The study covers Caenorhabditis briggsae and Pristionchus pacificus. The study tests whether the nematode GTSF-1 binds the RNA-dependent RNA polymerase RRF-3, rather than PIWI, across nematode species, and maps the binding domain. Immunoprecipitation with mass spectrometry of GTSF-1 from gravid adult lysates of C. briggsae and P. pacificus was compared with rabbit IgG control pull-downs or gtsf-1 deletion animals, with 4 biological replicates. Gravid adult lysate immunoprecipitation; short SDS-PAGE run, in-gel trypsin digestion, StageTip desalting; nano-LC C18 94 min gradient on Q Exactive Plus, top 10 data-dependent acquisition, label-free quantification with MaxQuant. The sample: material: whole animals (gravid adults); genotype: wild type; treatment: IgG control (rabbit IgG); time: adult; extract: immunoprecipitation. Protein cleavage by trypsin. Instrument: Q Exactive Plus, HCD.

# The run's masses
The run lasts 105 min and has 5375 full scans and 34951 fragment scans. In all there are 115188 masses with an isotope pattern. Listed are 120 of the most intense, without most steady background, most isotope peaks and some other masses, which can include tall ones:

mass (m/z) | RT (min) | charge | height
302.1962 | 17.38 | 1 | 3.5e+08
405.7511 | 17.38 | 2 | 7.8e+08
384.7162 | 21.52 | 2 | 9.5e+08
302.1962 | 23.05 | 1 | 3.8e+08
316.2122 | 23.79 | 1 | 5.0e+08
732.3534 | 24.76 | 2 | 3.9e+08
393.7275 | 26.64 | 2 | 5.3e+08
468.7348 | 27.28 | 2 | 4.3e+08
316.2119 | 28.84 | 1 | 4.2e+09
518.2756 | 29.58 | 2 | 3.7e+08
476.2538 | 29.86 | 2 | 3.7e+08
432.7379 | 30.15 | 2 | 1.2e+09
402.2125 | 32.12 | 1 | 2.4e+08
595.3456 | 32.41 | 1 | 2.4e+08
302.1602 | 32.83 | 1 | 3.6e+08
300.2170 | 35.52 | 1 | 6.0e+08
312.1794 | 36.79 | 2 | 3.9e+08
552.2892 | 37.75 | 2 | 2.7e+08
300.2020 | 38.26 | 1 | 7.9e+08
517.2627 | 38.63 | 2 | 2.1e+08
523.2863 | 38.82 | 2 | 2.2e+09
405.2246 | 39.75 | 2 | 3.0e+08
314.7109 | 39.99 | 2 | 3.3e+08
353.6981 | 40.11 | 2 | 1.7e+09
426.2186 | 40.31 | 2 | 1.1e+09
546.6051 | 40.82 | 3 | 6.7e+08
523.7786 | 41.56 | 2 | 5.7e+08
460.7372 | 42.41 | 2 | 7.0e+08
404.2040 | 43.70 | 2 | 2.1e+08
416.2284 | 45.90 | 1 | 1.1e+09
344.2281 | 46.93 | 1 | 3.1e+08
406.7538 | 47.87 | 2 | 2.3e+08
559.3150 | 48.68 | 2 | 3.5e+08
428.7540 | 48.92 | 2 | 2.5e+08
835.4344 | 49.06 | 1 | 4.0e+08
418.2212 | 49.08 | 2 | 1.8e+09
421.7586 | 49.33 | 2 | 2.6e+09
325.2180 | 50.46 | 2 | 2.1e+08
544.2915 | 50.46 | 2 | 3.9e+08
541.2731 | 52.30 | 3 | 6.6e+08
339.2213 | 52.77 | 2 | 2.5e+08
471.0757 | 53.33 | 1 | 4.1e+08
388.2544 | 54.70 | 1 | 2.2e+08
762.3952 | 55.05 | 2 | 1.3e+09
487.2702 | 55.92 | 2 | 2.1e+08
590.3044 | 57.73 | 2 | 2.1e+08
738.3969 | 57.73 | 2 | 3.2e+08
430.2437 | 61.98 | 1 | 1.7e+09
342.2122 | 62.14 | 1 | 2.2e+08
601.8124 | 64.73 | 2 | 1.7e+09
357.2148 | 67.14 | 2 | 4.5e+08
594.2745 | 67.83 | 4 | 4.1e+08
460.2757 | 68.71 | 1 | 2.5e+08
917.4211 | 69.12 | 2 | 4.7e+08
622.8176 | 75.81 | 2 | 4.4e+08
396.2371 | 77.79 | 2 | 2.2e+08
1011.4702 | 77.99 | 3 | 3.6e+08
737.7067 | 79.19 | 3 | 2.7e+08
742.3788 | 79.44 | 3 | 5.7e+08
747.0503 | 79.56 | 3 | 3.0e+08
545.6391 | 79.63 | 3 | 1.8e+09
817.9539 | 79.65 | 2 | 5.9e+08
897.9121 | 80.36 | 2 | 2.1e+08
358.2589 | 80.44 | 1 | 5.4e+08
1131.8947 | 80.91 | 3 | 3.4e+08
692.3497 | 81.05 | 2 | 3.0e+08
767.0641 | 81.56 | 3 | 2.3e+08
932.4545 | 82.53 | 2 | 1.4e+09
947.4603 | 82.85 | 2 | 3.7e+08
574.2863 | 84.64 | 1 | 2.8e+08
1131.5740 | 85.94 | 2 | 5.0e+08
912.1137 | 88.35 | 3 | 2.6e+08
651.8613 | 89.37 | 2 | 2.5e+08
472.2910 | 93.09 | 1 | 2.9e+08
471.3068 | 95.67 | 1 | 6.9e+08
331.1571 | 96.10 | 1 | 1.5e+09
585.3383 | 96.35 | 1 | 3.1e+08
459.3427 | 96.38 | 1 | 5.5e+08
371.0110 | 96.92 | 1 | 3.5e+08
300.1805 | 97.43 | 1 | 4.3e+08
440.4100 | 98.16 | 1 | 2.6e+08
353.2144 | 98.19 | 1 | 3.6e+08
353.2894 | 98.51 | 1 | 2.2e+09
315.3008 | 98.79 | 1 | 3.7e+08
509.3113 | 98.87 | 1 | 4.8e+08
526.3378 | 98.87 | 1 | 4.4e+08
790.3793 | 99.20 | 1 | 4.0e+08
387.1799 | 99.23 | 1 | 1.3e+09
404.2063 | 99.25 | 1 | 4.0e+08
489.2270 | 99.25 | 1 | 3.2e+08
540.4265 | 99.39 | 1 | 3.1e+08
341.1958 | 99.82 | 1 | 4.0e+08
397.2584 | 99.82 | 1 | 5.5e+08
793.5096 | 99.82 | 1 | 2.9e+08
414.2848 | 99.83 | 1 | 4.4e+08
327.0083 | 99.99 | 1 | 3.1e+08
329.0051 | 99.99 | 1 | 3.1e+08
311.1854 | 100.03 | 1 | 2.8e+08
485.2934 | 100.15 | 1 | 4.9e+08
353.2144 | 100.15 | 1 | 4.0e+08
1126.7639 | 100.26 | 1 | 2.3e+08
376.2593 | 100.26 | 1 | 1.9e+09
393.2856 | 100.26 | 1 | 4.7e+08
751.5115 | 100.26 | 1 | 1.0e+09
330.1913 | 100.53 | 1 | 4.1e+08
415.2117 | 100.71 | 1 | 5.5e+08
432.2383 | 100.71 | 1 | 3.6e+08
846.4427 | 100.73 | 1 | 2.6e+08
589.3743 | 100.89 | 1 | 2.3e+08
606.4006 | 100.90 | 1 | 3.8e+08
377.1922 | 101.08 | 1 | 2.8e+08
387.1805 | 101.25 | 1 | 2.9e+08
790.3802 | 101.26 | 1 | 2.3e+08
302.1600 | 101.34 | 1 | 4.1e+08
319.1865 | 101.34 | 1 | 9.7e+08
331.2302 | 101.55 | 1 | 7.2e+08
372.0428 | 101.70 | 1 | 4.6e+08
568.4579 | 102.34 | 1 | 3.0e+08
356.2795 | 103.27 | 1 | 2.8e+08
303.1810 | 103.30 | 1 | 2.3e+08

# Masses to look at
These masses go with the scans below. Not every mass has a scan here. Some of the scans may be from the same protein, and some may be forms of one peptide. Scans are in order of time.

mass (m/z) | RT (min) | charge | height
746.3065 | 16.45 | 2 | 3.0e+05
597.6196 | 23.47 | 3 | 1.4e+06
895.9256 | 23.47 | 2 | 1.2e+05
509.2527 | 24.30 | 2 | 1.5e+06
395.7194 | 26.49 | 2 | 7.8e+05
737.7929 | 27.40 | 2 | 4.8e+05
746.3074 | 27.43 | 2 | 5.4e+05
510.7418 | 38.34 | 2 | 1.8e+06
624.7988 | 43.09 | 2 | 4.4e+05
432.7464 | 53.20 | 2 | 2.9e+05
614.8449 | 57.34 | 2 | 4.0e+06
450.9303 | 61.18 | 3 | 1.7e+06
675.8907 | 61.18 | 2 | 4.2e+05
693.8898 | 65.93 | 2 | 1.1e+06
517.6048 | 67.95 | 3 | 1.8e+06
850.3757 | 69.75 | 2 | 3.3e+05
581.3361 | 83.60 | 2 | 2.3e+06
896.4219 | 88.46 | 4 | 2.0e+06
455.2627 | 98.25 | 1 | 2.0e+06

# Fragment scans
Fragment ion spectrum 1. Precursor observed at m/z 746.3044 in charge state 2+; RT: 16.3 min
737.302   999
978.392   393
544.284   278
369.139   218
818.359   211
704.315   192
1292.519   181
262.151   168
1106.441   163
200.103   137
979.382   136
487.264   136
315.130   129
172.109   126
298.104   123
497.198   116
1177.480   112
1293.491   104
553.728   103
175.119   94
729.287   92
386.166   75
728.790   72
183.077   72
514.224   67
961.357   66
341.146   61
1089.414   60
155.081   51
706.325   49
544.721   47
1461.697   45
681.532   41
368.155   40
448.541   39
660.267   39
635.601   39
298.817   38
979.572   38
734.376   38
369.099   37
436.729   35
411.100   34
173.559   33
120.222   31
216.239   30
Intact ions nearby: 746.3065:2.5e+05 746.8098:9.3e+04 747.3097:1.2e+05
Peptide matches:
- QADAQC(cam)NC(cam)GPQSR (prob. 99%)
Protein: Collagen (WBGene00275025, A0A2A6BQA4, Pristionchus pacificus)
Peaks accounted for: 175.119 -> y(1), 262.151 -> y(2), 487.264 -> y(4), 544.284 -> y(5), 704.315 -> y(6), 818.359 -> y(7), 978.392 -> y(8), 1106.441 -> y(9), 553.728 -> y(9)^2, 1177.480 -> y(10), 1292.519 -> y(11), 200.103 -> b(2), 315.130 -> b(3), 386.166 -> b(4), 514.224 -> b(5), 961.357 -> y(8)-17, 1089.414 -> y(9)-17, 544.721 -> y(9)-18^2, 183.077 -> b(2)-17, 298.104 -> b(3)-17, 368.155 -> b(4)-18, 369.139 -> b(4)-17, 497.198 -> b(5)-17, 172.109 -> a(2), 737.302 -> precursor-18^2, 155.081 -> internal GP

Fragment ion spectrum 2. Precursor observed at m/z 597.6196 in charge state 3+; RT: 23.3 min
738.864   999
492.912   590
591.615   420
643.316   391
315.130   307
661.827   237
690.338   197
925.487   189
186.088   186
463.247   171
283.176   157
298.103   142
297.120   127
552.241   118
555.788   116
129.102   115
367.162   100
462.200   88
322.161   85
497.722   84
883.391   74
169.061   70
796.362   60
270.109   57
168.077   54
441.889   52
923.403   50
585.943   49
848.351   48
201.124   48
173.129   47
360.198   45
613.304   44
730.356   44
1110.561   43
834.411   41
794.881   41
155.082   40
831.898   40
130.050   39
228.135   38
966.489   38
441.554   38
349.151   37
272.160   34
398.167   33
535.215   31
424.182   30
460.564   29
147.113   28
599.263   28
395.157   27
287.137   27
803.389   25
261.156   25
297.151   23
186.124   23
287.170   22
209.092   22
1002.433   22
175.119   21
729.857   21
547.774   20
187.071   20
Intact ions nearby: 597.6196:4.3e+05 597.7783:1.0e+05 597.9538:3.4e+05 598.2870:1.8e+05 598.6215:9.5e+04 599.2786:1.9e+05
Peptide matches:
- QGEPGPDGQPGKPGEQGR (prob. 99%)
Protein: Collagen (WBGene00275025, A0A2A6BQA4, Pristionchus pacificus)
Peaks accounted for: 175.119 -> y(1), 360.198 -> y(3), 643.316 -> y(6), 322.161 -> y(6)^2, 925.487 -> y(9), 463.247 -> y(9)^2, 1110.561 -> y(11), 555.788 -> y(11)^2, 613.304 -> y(12)^2, 661.827 -> y(13)^2, 690.338 -> y(14)^2, 738.864 -> y(15)^2, 492.912 -> y(15)^3, 803.389 -> y(16)^2, 831.898 -> y(17)^2, 186.088 -> b(2), 315.130 -> b(3), 729.857 -> y(15)-18^2, 730.356 -> y(15)-17^2, 168.077 -> b(2)-18, 169.061 -> b(2)-17, 297.120 -> b(3)-18, 298.103 -> b(3)-17, 395.157 -> b(4)-17, 848.351 -> b(9)-18, 1002.433 -> b(11)-18, 287.137 -> a(3), 591.615 -> precursor-18^3, 155.082 -> internal PG, 186.124 -> internal GK, 187.071 -> internal GE, 270.109 -> internal GPD, 283.176 -> internal PGK, 367.162 -> internal PGPD, 398.167 -> internal PDGQ, 424.182 -> internal PGPDG, 552.241 -> internal PGPDGQ

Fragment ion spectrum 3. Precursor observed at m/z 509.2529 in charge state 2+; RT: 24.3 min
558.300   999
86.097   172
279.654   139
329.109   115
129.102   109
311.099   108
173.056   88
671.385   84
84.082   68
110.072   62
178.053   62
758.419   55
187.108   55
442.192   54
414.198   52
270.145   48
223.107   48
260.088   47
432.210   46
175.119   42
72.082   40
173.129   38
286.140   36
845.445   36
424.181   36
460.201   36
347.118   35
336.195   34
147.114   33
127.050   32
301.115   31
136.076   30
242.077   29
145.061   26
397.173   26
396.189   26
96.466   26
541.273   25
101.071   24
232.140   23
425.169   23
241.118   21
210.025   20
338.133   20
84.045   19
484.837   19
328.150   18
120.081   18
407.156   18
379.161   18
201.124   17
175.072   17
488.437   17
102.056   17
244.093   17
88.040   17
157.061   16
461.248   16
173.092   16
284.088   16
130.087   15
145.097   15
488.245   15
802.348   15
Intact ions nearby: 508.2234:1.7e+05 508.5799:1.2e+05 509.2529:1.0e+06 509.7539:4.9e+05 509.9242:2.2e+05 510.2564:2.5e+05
Peptide matches:
- GDSSLPANTR (prob. 99%)
Protein: ER membrane protein complex subunit 7 beta-sandwich domain-containing protein (WBGene00304322, A0A8R1Z5Z6, Pristionchus pacificus)
Peaks accounted for: 175.119 -> y(1), 461.248 -> y(4), 558.300 -> y(5), 279.654 -> y(5)^2, 671.385 -> y(6), 336.195 -> y(6)^2, 758.419 -> y(7), 845.445 -> y(8), 173.056 -> b(2), 260.088 -> b(3), 347.118 -> b(4), 460.201 -> b(5), 541.273 -> y(5)-17, 242.077 -> b(3)-18, 329.109 -> b(4)-18, 442.192 -> b(5)-18, 145.061 -> a(2), 432.210 -> a(5), 157.061 -> internal SS-18, 173.129 -> internal SL-28, 175.072 -> internal SS, 201.124 -> internal SL, 86.097 -> Imm-L/I, 88.040 -> Imm-D

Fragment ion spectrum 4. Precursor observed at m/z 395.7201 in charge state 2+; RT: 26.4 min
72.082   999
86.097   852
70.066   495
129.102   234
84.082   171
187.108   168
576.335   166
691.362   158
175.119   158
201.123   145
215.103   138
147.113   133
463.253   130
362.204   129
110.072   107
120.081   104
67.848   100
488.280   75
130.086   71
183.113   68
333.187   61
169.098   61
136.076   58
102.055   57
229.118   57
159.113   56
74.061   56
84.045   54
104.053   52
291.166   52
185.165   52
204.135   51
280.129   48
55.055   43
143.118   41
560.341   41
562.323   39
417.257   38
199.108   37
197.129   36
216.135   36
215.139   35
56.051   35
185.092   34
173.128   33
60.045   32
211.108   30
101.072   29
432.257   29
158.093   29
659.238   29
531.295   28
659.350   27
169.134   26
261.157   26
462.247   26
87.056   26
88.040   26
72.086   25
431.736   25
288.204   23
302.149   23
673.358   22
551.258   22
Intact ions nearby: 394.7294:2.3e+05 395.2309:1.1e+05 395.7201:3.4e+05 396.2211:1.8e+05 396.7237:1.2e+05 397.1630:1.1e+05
Peptide matches:
- VDITASGK (prob. 99%)
Protein: ER membrane protein complex subunit 7 beta-sandwich domain-containing protein (WBGene00304322, A0A8R1Z5Z6, Pristionchus pacificus)
Peaks accounted for: 147.113 -> y(1), 204.135 -> y(2), 291.166 -> y(3), 362.204 -> y(4), 463.253 -> y(5), 576.335 -> y(6), 691.362 -> y(7), 215.103 -> b(2), 129.102 -> y(1)-18, 130.086 -> y(1)-17, 673.358 -> y(7)-18, 187.108 -> a(2), 197.129 -> internal IT-18, 201.123 -> internal DI-28, 215.139 -> internal IT, 229.118 -> internal DI, 60.045 -> Imm-S, 72.082 -> Imm-V, 74.061 -> Imm-T, 84.082 -> Imm-K-17, 86.097 -> Imm-L/I, 88.040 -> Imm-D

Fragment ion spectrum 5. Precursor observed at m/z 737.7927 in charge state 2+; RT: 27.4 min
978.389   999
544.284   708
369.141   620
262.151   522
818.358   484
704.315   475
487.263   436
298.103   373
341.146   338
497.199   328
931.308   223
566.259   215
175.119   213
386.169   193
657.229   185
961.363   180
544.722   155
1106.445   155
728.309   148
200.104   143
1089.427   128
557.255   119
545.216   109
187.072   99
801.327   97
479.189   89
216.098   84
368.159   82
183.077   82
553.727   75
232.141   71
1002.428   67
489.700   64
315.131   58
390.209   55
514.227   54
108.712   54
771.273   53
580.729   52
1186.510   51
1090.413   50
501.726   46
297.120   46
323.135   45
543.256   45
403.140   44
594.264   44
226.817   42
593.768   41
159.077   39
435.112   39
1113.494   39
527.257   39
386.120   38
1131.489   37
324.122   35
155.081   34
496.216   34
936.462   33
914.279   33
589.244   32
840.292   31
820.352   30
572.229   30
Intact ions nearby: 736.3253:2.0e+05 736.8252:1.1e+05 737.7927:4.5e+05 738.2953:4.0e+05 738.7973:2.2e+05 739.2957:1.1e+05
Compared with scan 1, this peptide measures about 17.02 Da lighter. Recurring here: that scan's y(2), y(4), y(5), y(6), y(7), y(8), y(9) and y(9)^2. Shifted by that mass: scan 1's b(2) to 183.077, b(3) to 298.103, b(4) to 369.141, b(5) to 497.199.
Peptide matches:
- (pyro)-QADAQC(cam)NC(cam)GPQSR (prob. 99%)
Protein: Collagen (WBGene00275025, A0A2A6BQA4, Pristionchus pacificus)
Peaks accounted for: 175.119 -> y(1), 262.151 -> y(2), 390.209 -> y(3), 487.263 -> y(4), 544.284 -> y(5), 704.315 -> y(6), 818.358 -> y(7), 978.389 -> y(8), 489.700 -> y(8)^2, 1106.445 -> y(9), 553.727 -> y(9)^2, 589.244 -> y(10)^2, 183.077 -> b(2), 298.103 -> b(3), 369.141 -> b(4), 497.199 -> b(5), 657.229 -> b(6), 771.273 -> b(7), 931.308 -> b(8), 527.257 -> y(5)-17, 801.327 -> y(7)-17, 961.363 -> y(8)-17, 1089.427 -> y(9)-17, 544.722 -> y(9)-18^2, 545.216 -> y(9)-17^2, 580.729 -> y(10)-17^2, 479.189 -> b(5)-18, 914.279 -> b(8)-17, 155.081 -> a(2), 341.146 -> a(4), 159.077 -> internal AD-28, 187.072 -> internal AD, 200.104 -> internal AQ, 216.098 -> internal QS, 315.131 -> internal DAQ, 386.169 -> internal ADAQ, 403.140 -> internal QC(cam)N, 435.112 -> internal C(cam)NC(cam)

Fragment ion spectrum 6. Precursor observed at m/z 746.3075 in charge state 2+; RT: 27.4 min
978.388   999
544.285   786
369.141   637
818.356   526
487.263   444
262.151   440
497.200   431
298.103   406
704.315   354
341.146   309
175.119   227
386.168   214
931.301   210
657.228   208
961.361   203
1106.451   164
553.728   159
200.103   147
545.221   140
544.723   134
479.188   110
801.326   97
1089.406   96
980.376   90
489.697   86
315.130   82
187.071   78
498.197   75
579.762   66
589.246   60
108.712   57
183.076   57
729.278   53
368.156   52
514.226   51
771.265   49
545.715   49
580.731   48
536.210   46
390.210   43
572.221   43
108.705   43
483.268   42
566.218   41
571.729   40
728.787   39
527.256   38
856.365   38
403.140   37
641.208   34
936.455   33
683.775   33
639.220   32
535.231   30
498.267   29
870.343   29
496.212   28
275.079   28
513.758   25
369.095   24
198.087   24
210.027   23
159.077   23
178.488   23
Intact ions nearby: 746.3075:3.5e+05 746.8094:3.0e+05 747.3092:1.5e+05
The same precursor as scan 1, but 11 min later. Shared peaks include scan 1's y(2), y(4), y(5), y(6), y(7), y(8), y(9) and y(9)^2.
Peptide matches:
- QADAQC(cam)NC(cam)GPQSR (prob. 99%)
Protein: Collagen (WBGene00275025, A0A2A6BQA4, Pristionchus pacificus)
Peaks accounted for: 175.119 -> y(1), 262.151 -> y(2), 390.210 -> y(3), 487.263 -> y(4), 544.285 -> y(5), 704.315 -> y(6), 818.356 -> y(7), 978.388 -> y(8), 489.697 -> y(8)^2, 1106.451 -> y(9), 553.728 -> y(9)^2, 589.246 -> y(10)^2, 200.103 -> b(2), 315.130 -> b(3), 386.168 -> b(4), 514.226 -> b(5), 527.256 -> y(5)-17, 801.326 -> y(7)-17, 961.361 -> y(8)-17, 544.723 -> y(9)-18^2, 580.731 -> y(10)-17^2, 183.076 -> b(2)-17, 298.103 -> b(3)-17, 368.156 -> b(4)-18, 369.141 -> b(4)-17, 496.212 -> b(5)-18, 497.200 -> b(5)-17, 657.228 -> b(6)-17, 931.301 -> b(8)-17, 159.077 -> internal AD-28, 187.071 -> internal AD, 275.079 -> internal C(cam)N, 403.140 -> internal QC(cam)N, 545.221 -> y(9)-18^2 iso1

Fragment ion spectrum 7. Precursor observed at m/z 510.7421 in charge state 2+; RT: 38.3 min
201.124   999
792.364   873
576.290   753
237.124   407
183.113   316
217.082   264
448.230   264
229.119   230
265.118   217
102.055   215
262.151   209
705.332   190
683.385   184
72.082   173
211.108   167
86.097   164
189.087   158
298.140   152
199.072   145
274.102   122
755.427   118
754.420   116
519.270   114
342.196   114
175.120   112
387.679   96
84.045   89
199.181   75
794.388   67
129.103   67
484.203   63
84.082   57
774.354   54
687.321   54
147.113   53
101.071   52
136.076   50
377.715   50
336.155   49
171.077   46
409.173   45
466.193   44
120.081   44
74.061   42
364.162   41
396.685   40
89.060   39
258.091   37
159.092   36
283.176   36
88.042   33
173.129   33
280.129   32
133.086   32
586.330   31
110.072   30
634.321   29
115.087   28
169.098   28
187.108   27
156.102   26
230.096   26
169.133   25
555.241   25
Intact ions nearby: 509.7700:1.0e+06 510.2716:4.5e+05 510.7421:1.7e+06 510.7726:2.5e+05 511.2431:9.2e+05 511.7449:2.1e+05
Peptide matches:
- EVSEGAWSR (prob. 99%)
Protein: Collagen (WBGene00275025, A0A2A6BQA4, Pristionchus pacificus)
Peaks accounted for: 175.120 -> y(1), 262.151 -> y(2), 448.230 -> y(3), 519.270 -> y(4), 576.290 -> y(5), 705.332 -> y(6), 792.364 -> y(7), 396.685 -> y(7)^2, 229.119 -> b(2), 687.321 -> y(6)-18, 774.354 -> y(7)-18, 387.679 -> y(7)-18^2, 211.108 -> b(2)-18, 298.140 -> b(3)-18, 484.203 -> b(5)-18, 555.241 -> b(6)-18, 102.055 -> a(1), 201.124 -> a(2), 169.098 -> internal VS-18, 187.108 -> internal VS, 189.087 -> internal SE-28, 199.072 -> internal SE-18, 217.082 -> internal SE, 274.102 -> internal SEG, 72.082 -> Imm-V, 84.045 -> Imm-E-18, 159.092 -> Imm-W
Further peaks fit a co-eluting peptide: TYAPSQVPR (2+), giving 265.118 -> b(2), 336.155 -> b(3), 586.330 -> y(5), 683.385 -> y(6), 754.420 -> y(7)

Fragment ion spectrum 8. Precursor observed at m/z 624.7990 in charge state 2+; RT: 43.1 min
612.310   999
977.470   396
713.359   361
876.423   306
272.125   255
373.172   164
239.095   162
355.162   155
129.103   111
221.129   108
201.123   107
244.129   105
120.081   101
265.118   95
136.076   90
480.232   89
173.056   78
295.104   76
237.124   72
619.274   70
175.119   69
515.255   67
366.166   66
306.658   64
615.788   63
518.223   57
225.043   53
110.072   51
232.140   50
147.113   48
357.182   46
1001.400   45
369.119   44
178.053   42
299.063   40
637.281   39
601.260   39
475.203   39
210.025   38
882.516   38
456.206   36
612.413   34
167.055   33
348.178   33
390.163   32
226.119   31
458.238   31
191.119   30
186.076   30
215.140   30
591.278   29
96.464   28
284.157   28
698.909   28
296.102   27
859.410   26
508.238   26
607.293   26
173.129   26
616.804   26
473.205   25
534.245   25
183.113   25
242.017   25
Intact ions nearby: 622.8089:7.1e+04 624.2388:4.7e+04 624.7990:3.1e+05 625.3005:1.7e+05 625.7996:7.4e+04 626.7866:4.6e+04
Peptide matches:
- DGVTYTPGPEGR (prob. 99%)
Protein: Collagen (WBGene00275025, A0A2A6BQA4, Pristionchus pacificus)
Peaks accounted for: 175.119 -> y(1), 232.140 -> y(2), 458.238 -> y(4), 515.255 -> y(5), 612.310 -> y(6), 306.658 -> y(6)^2, 713.359 -> y(7), 357.182 -> y(7)^2, 876.423 -> y(8), 977.470 -> y(9), 173.056 -> b(2), 272.125 -> b(3), 373.172 -> b(4), 637.281 -> b(6), 348.178 -> y(7)-18^2, 480.232 -> y(9)-18^2, 355.162 -> b(4)-18, 518.223 -> b(5)-18, 619.274 -> b(6)-18, 244.129 -> a(3), 615.788 -> precursor-18^2, 173.129 -> internal VT-28, 183.113 -> internal VT-18, 201.123 -> internal VT, 237.124 -> internal TY-28, 265.118 -> internal TY, 366.166 -> internal TYT, 136.076 -> Imm-Y

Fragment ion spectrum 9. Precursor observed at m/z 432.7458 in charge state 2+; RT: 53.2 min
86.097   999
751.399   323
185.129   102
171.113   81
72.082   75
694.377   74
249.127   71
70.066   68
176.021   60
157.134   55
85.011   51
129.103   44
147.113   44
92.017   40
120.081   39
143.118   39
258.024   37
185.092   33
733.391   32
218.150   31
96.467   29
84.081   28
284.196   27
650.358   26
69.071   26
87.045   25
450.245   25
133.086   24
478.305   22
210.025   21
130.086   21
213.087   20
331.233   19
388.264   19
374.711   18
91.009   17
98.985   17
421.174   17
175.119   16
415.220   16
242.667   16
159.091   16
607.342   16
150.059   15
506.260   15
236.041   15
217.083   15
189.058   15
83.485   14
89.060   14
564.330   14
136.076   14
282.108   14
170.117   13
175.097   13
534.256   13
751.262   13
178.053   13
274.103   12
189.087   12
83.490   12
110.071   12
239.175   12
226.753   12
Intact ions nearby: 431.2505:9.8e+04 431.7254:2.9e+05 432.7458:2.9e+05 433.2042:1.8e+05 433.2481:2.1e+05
Peptide matches:
- IGSEFLAK (prob. 99%)
Protein: Aspartate aminotransferase (WBGene00096085, A0A8R1YEC0, Pristionchus pacificus)
Peaks accounted for: 147.113 -> y(1), 218.150 -> y(2), 331.233 -> y(3), 478.305 -> y(4), 607.342 -> y(5), 694.377 -> y(6), 751.399 -> y(7), 171.113 -> b(2), 534.256 -> b(5), 129.103 -> y(1)-18, 130.086 -> y(1)-17, 733.391 -> y(7)-18, 143.118 -> a(2), 506.260 -> a(5), 157.134 -> internal LA-28, 185.129 -> internal LA, 189.087 -> internal SE-28, 217.083 -> internal SE, 274.103 -> internal GSE, 421.174 -> internal GSEF, 84.081 -> Imm-K-17, 86.097 -> Imm-L/I, 120.081 -> Imm-F

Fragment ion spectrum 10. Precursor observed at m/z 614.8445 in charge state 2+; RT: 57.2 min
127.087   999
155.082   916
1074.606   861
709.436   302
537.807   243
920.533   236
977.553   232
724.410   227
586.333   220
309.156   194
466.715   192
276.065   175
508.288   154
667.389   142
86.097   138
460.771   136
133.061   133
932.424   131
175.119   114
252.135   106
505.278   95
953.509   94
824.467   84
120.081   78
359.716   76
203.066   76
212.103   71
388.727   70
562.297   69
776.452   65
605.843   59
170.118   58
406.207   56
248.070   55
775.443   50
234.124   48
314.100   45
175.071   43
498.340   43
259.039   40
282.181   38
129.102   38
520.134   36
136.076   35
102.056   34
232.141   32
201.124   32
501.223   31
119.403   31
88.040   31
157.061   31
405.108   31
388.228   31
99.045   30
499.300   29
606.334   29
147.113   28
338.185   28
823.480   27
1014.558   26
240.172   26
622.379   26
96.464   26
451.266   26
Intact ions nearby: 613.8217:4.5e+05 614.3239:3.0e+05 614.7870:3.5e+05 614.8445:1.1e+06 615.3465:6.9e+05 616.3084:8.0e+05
Peptide matches:
- GPPGPVGPAGPLGR (prob. 99%)
Protein: Collagen (WBGene00275025, A0A2A6BQA4, Pristionchus pacificus)
Peaks accounted for: 175.119 -> y(1), 232.141 -> y(2), 499.300 -> y(5), 667.389 -> y(7), 724.410 -> y(8), 823.480 -> y(9), 920.533 -> y(10), 460.771 -> y(10)^2, 977.553 -> y(11), 1074.606 -> y(12), 537.807 -> y(12)^2, 586.333 -> y(13)^2, 155.082 -> b(2), 252.135 -> b(3), 309.156 -> b(4), 406.207 -> b(5), 505.278 -> b(6), 562.297 -> b(7), 234.124 -> b(3)-18, 127.087 -> a(2), 605.843 -> precursor-18^2, 606.334 -> precursor-17^2, 86.097 -> Imm-L/I

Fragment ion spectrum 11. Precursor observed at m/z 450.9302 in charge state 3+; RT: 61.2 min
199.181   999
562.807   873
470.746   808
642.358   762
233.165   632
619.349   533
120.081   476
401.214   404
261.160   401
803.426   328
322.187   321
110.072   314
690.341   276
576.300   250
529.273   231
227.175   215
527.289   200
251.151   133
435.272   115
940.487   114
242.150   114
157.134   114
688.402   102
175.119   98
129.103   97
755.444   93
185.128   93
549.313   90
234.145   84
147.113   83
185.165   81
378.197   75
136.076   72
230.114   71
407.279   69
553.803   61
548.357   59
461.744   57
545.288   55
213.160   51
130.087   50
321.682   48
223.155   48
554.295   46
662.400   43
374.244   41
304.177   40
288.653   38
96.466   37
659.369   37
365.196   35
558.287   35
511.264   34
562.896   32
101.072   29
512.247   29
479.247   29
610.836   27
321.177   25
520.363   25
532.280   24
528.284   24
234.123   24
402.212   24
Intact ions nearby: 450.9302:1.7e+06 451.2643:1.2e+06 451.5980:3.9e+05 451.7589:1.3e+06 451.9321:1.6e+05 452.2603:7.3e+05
Peptide matches:
- IIALHLNPTGSSK (prob. 99%)
Protein: Collagen (WBGene00275025, A0A2A6BQA4, Pristionchus pacificus)
Peaks accounted for: 147.113 -> y(1), 234.145 -> y(2), 321.177 -> y(3), 378.197 -> y(4), 479.247 -> y(5), 576.300 -> y(6), 288.653 -> y(6)^2, 690.341 -> y(7), 803.426 -> y(8), 402.212 -> y(8)^2, 940.487 -> y(9), 470.746 -> y(9)^2, 527.289 -> y(10)^2, 562.807 -> y(11)^2, 619.349 -> y(12)^2, 227.175 -> b(2), 548.357 -> b(5), 129.103 -> y(1)-18, 130.087 -> y(1)-17, 558.287 -> y(6)-18, 461.744 -> y(9)-18^2, 553.803 -> y(11)-18^2, 554.295 -> y(11)-17^2, 610.836 -> y(12)-17^2, 199.181 -> a(2), 520.363 -> a(5), 157.134 -> internal IA-28, 185.128 -> internal IA, 223.155 -> internal LH-28, 251.151 -> internal LH, 322.187 -> internal ALH, 365.196 -> internal HLN, 435.272 -> internal IALH, 110.072 -> Imm-H

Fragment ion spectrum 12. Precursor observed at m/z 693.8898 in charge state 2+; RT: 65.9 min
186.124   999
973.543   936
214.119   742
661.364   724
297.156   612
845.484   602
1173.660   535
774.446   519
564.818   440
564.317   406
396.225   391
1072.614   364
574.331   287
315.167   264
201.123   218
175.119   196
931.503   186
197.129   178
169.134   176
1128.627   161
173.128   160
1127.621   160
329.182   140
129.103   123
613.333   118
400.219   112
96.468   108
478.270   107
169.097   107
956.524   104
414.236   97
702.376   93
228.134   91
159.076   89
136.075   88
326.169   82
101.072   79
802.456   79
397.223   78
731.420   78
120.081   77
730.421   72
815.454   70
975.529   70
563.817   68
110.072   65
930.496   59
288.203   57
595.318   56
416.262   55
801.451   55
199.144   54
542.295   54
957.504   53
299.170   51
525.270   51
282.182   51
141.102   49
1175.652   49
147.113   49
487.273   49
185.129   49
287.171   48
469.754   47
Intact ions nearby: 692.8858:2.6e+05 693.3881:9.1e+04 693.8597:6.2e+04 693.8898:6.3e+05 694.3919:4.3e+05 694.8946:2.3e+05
Peptide matches:
- NVTVQAISGTGALR (prob. 99%)
Protein: Aspartate aminotransferase (WBGene00096085, A0A8R1YEC0, Pristionchus pacificus)
Peaks accounted for: 175.119 -> y(1), 288.203 -> y(2), 416.262 -> y(4), 574.331 -> y(6), 661.364 -> y(7), 774.446 -> y(8), 845.484 -> y(9), 973.543 -> y(10), 487.273 -> y(10)^2, 1072.614 -> y(11), 1173.660 -> y(12), 214.119 -> b(2), 315.167 -> b(3), 414.236 -> b(4), 542.295 -> b(5), 613.333 -> b(6), 956.524 -> y(10)-17, 478.270 -> y(10)-18^2, 297.156 -> b(3)-18, 396.225 -> b(4)-18, 525.270 -> b(5)-17, 595.318 -> b(6)-18, 186.124 -> a(2), 287.171 -> a(3), 159.076 -> internal GT, 173.128 -> internal VT-28, 185.129 -> internal AI, 201.123 -> internal VT, 228.134 -> internal VQ, 299.170 -> internal VQA, 329.182 -> internal TVQ, 400.219 -> internal TVQA, 101.072 -> Imm-Q

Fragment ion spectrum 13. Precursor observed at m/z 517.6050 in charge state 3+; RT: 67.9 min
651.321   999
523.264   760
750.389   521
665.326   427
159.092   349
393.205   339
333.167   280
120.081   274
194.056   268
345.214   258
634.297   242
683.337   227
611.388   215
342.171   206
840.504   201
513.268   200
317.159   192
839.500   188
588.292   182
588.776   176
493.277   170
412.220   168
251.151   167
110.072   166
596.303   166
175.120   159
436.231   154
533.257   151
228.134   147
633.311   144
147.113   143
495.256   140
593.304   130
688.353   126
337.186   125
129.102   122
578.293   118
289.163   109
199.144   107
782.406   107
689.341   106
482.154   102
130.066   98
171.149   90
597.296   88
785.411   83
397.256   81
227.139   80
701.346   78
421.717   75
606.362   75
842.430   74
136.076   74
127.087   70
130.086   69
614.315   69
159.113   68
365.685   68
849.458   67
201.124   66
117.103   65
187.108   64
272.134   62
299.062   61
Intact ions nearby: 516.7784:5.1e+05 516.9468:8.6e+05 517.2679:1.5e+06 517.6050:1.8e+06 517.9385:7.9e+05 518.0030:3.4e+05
Peptide matches: not identified

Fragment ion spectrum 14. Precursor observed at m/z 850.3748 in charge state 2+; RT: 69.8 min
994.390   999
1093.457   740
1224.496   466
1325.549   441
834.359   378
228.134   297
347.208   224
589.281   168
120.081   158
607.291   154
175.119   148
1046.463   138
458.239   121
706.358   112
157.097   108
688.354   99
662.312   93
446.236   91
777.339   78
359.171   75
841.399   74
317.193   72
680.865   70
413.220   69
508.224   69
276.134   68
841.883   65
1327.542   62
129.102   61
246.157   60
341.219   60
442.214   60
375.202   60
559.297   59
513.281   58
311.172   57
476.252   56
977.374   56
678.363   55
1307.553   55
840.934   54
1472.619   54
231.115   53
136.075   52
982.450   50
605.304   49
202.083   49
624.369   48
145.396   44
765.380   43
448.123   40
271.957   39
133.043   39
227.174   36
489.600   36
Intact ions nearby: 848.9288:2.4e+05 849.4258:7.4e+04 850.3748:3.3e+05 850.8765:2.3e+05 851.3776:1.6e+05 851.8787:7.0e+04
Peptide matches:
- VGAFTMVC(cam)GDTDEAAR (prob. 99%)
Protein: Aspartate aminotransferase (WBGene00096085, A0A8R1YEC0, Pristionchus pacificus)
Peaks accounted for: 175.119 -> y(1), 246.157 -> y(2), 317.193 -> y(3), 446.236 -> y(4), 662.312 -> y(6), 777.339 -> y(7), 834.359 -> y(8), 994.390 -> y(9), 1093.457 -> y(10), 1224.496 -> y(11), 1325.549 -> y(12), 1472.619 -> y(13), 157.097 -> b(2), 228.134 -> b(3), 375.202 -> b(4), 476.252 -> b(5), 607.291 -> b(6), 706.358 -> b(7), 458.239 -> b(5)-18, 589.281 -> b(6)-18, 688.354 -> b(7)-18, 129.102 -> a(2), 347.208 -> a(4), 678.363 -> a(7), 231.115 -> internal MV, 276.134 -> internal GAF, 120.081 -> Imm-F, 133.043 -> Imm-C(cam)

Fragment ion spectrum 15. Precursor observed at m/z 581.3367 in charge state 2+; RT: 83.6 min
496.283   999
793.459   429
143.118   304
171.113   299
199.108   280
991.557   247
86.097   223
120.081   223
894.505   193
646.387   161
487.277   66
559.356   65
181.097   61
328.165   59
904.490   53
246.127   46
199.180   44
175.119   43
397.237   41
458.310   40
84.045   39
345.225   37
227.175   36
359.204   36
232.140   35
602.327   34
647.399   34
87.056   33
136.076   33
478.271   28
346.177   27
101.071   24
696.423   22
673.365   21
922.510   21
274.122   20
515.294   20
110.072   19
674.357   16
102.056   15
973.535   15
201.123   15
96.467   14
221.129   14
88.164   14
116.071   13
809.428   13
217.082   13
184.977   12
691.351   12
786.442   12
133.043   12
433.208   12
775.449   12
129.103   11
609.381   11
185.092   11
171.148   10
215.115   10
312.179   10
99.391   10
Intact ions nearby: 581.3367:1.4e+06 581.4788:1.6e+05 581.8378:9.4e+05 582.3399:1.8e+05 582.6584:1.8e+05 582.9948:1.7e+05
Peptide matches:
- AVPTFSTLLGR (prob. 99%)
Protein: Collagen (WBGene00275025, A0A2A6BQA4, Pristionchus pacificus)
Peaks accounted for: 175.119 -> y(1), 232.140 -> y(2), 345.225 -> y(3), 458.310 -> y(4), 559.356 -> y(5), 646.387 -> y(6), 793.459 -> y(7), 894.505 -> y(8), 991.557 -> y(9), 496.283 -> y(9)^2, 171.113 -> b(2), 215.115 -> y(2)-17, 775.449 -> y(7)-18, 487.277 -> y(9)-18^2, 143.118 -> a(2), 181.097 -> internal PT-18, 199.108 -> internal PT, 199.180 -> internal LL-28, 227.175 -> internal LL, 328.165 -> internal PTF-18, 346.177 -> internal PTF, 433.208 -> internal PTFS, 86.097 -> Imm-L/I, 120.081 -> Imm-F

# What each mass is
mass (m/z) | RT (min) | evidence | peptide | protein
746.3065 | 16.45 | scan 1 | QADAQC(cam)NC(cam)GPQSR | Collagen (A0A2A6BQA4)
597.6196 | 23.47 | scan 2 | QGEPGPDGQPGKPGEQGR | Collagen (A0A2A6BQA4)
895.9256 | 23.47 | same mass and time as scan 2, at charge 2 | QGEPGPDGQPGKPGEQGR | Collagen (A0A2A6BQA4)
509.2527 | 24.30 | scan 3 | GDSSLPANTR | ER membrane protein complex subunit 7 beta-sandwich domain-containing protein (A0A8R1Z5Z6)
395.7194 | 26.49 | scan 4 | VDITASGK | ER membrane protein complex subunit 7 beta-sandwich domain-containing protein (A0A8R1Z5Z6)
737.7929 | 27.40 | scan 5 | (pyro)-QADAQC(cam)NC(cam)GPQSR | Collagen (A0A2A6BQA4)
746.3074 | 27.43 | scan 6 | QADAQC(cam)NC(cam)GPQSR | Collagen (A0A2A6BQA4)
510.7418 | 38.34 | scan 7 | EVSEGAWSR | Collagen (A0A2A6BQA4)
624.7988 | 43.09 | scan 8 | DGVTYTPGPEGR | Collagen (A0A2A6BQA4)
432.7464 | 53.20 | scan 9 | IGSEFLAK | Aspartate aminotransferase (A0A8R1YEC0)
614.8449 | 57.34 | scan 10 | GPPGPVGPAGPLGR | Collagen (A0A2A6BQA4)
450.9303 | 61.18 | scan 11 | IIALHLNPTGSSK | Collagen (A0A2A6BQA4)
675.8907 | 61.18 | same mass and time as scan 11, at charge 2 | IIALHLNPTGSSK | Collagen (A0A2A6BQA4)
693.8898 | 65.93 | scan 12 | NVTVQAISGTGALR | Aspartate aminotransferase (A0A8R1YEC0)
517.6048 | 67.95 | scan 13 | no label | -
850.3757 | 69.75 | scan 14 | VGAFTMVC(cam)GDTDEAAR | Aspartate aminotransferase (A0A8R1YEC0)
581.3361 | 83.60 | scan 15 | AVPTFSTLLGR | Collagen (A0A2A6BQA4)
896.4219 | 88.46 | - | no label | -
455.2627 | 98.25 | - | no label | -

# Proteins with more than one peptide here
- Scans 1, 2, 5, 6, 7, 8, 10, 11 and 15: 7 peptides of Collagen (WBGene00275025, A0A2A6BQA4, Pristionchus pacificus). These scans cover residues 72-104, 108-120, 177-190, 230-241 and 257-274 of its 314 residues.
- Scans 3 and 4: 2 peptides of ER membrane protein complex subunit 7 beta-sandwich domain-containing protein (WBGene00304322, A0A8R1Z5Z6, Pristionchus pacificus). These scans cover residues 31-40 and 84-91 of its 212 residues.
- Scans 9, 12 and 14: 3 peptides of Aspartate aminotransferase (WBGene00096085, A0A8R1YEC0, Pristionchus pacificus). These scans cover residues 110-131 and 271-286 of its 413 residues.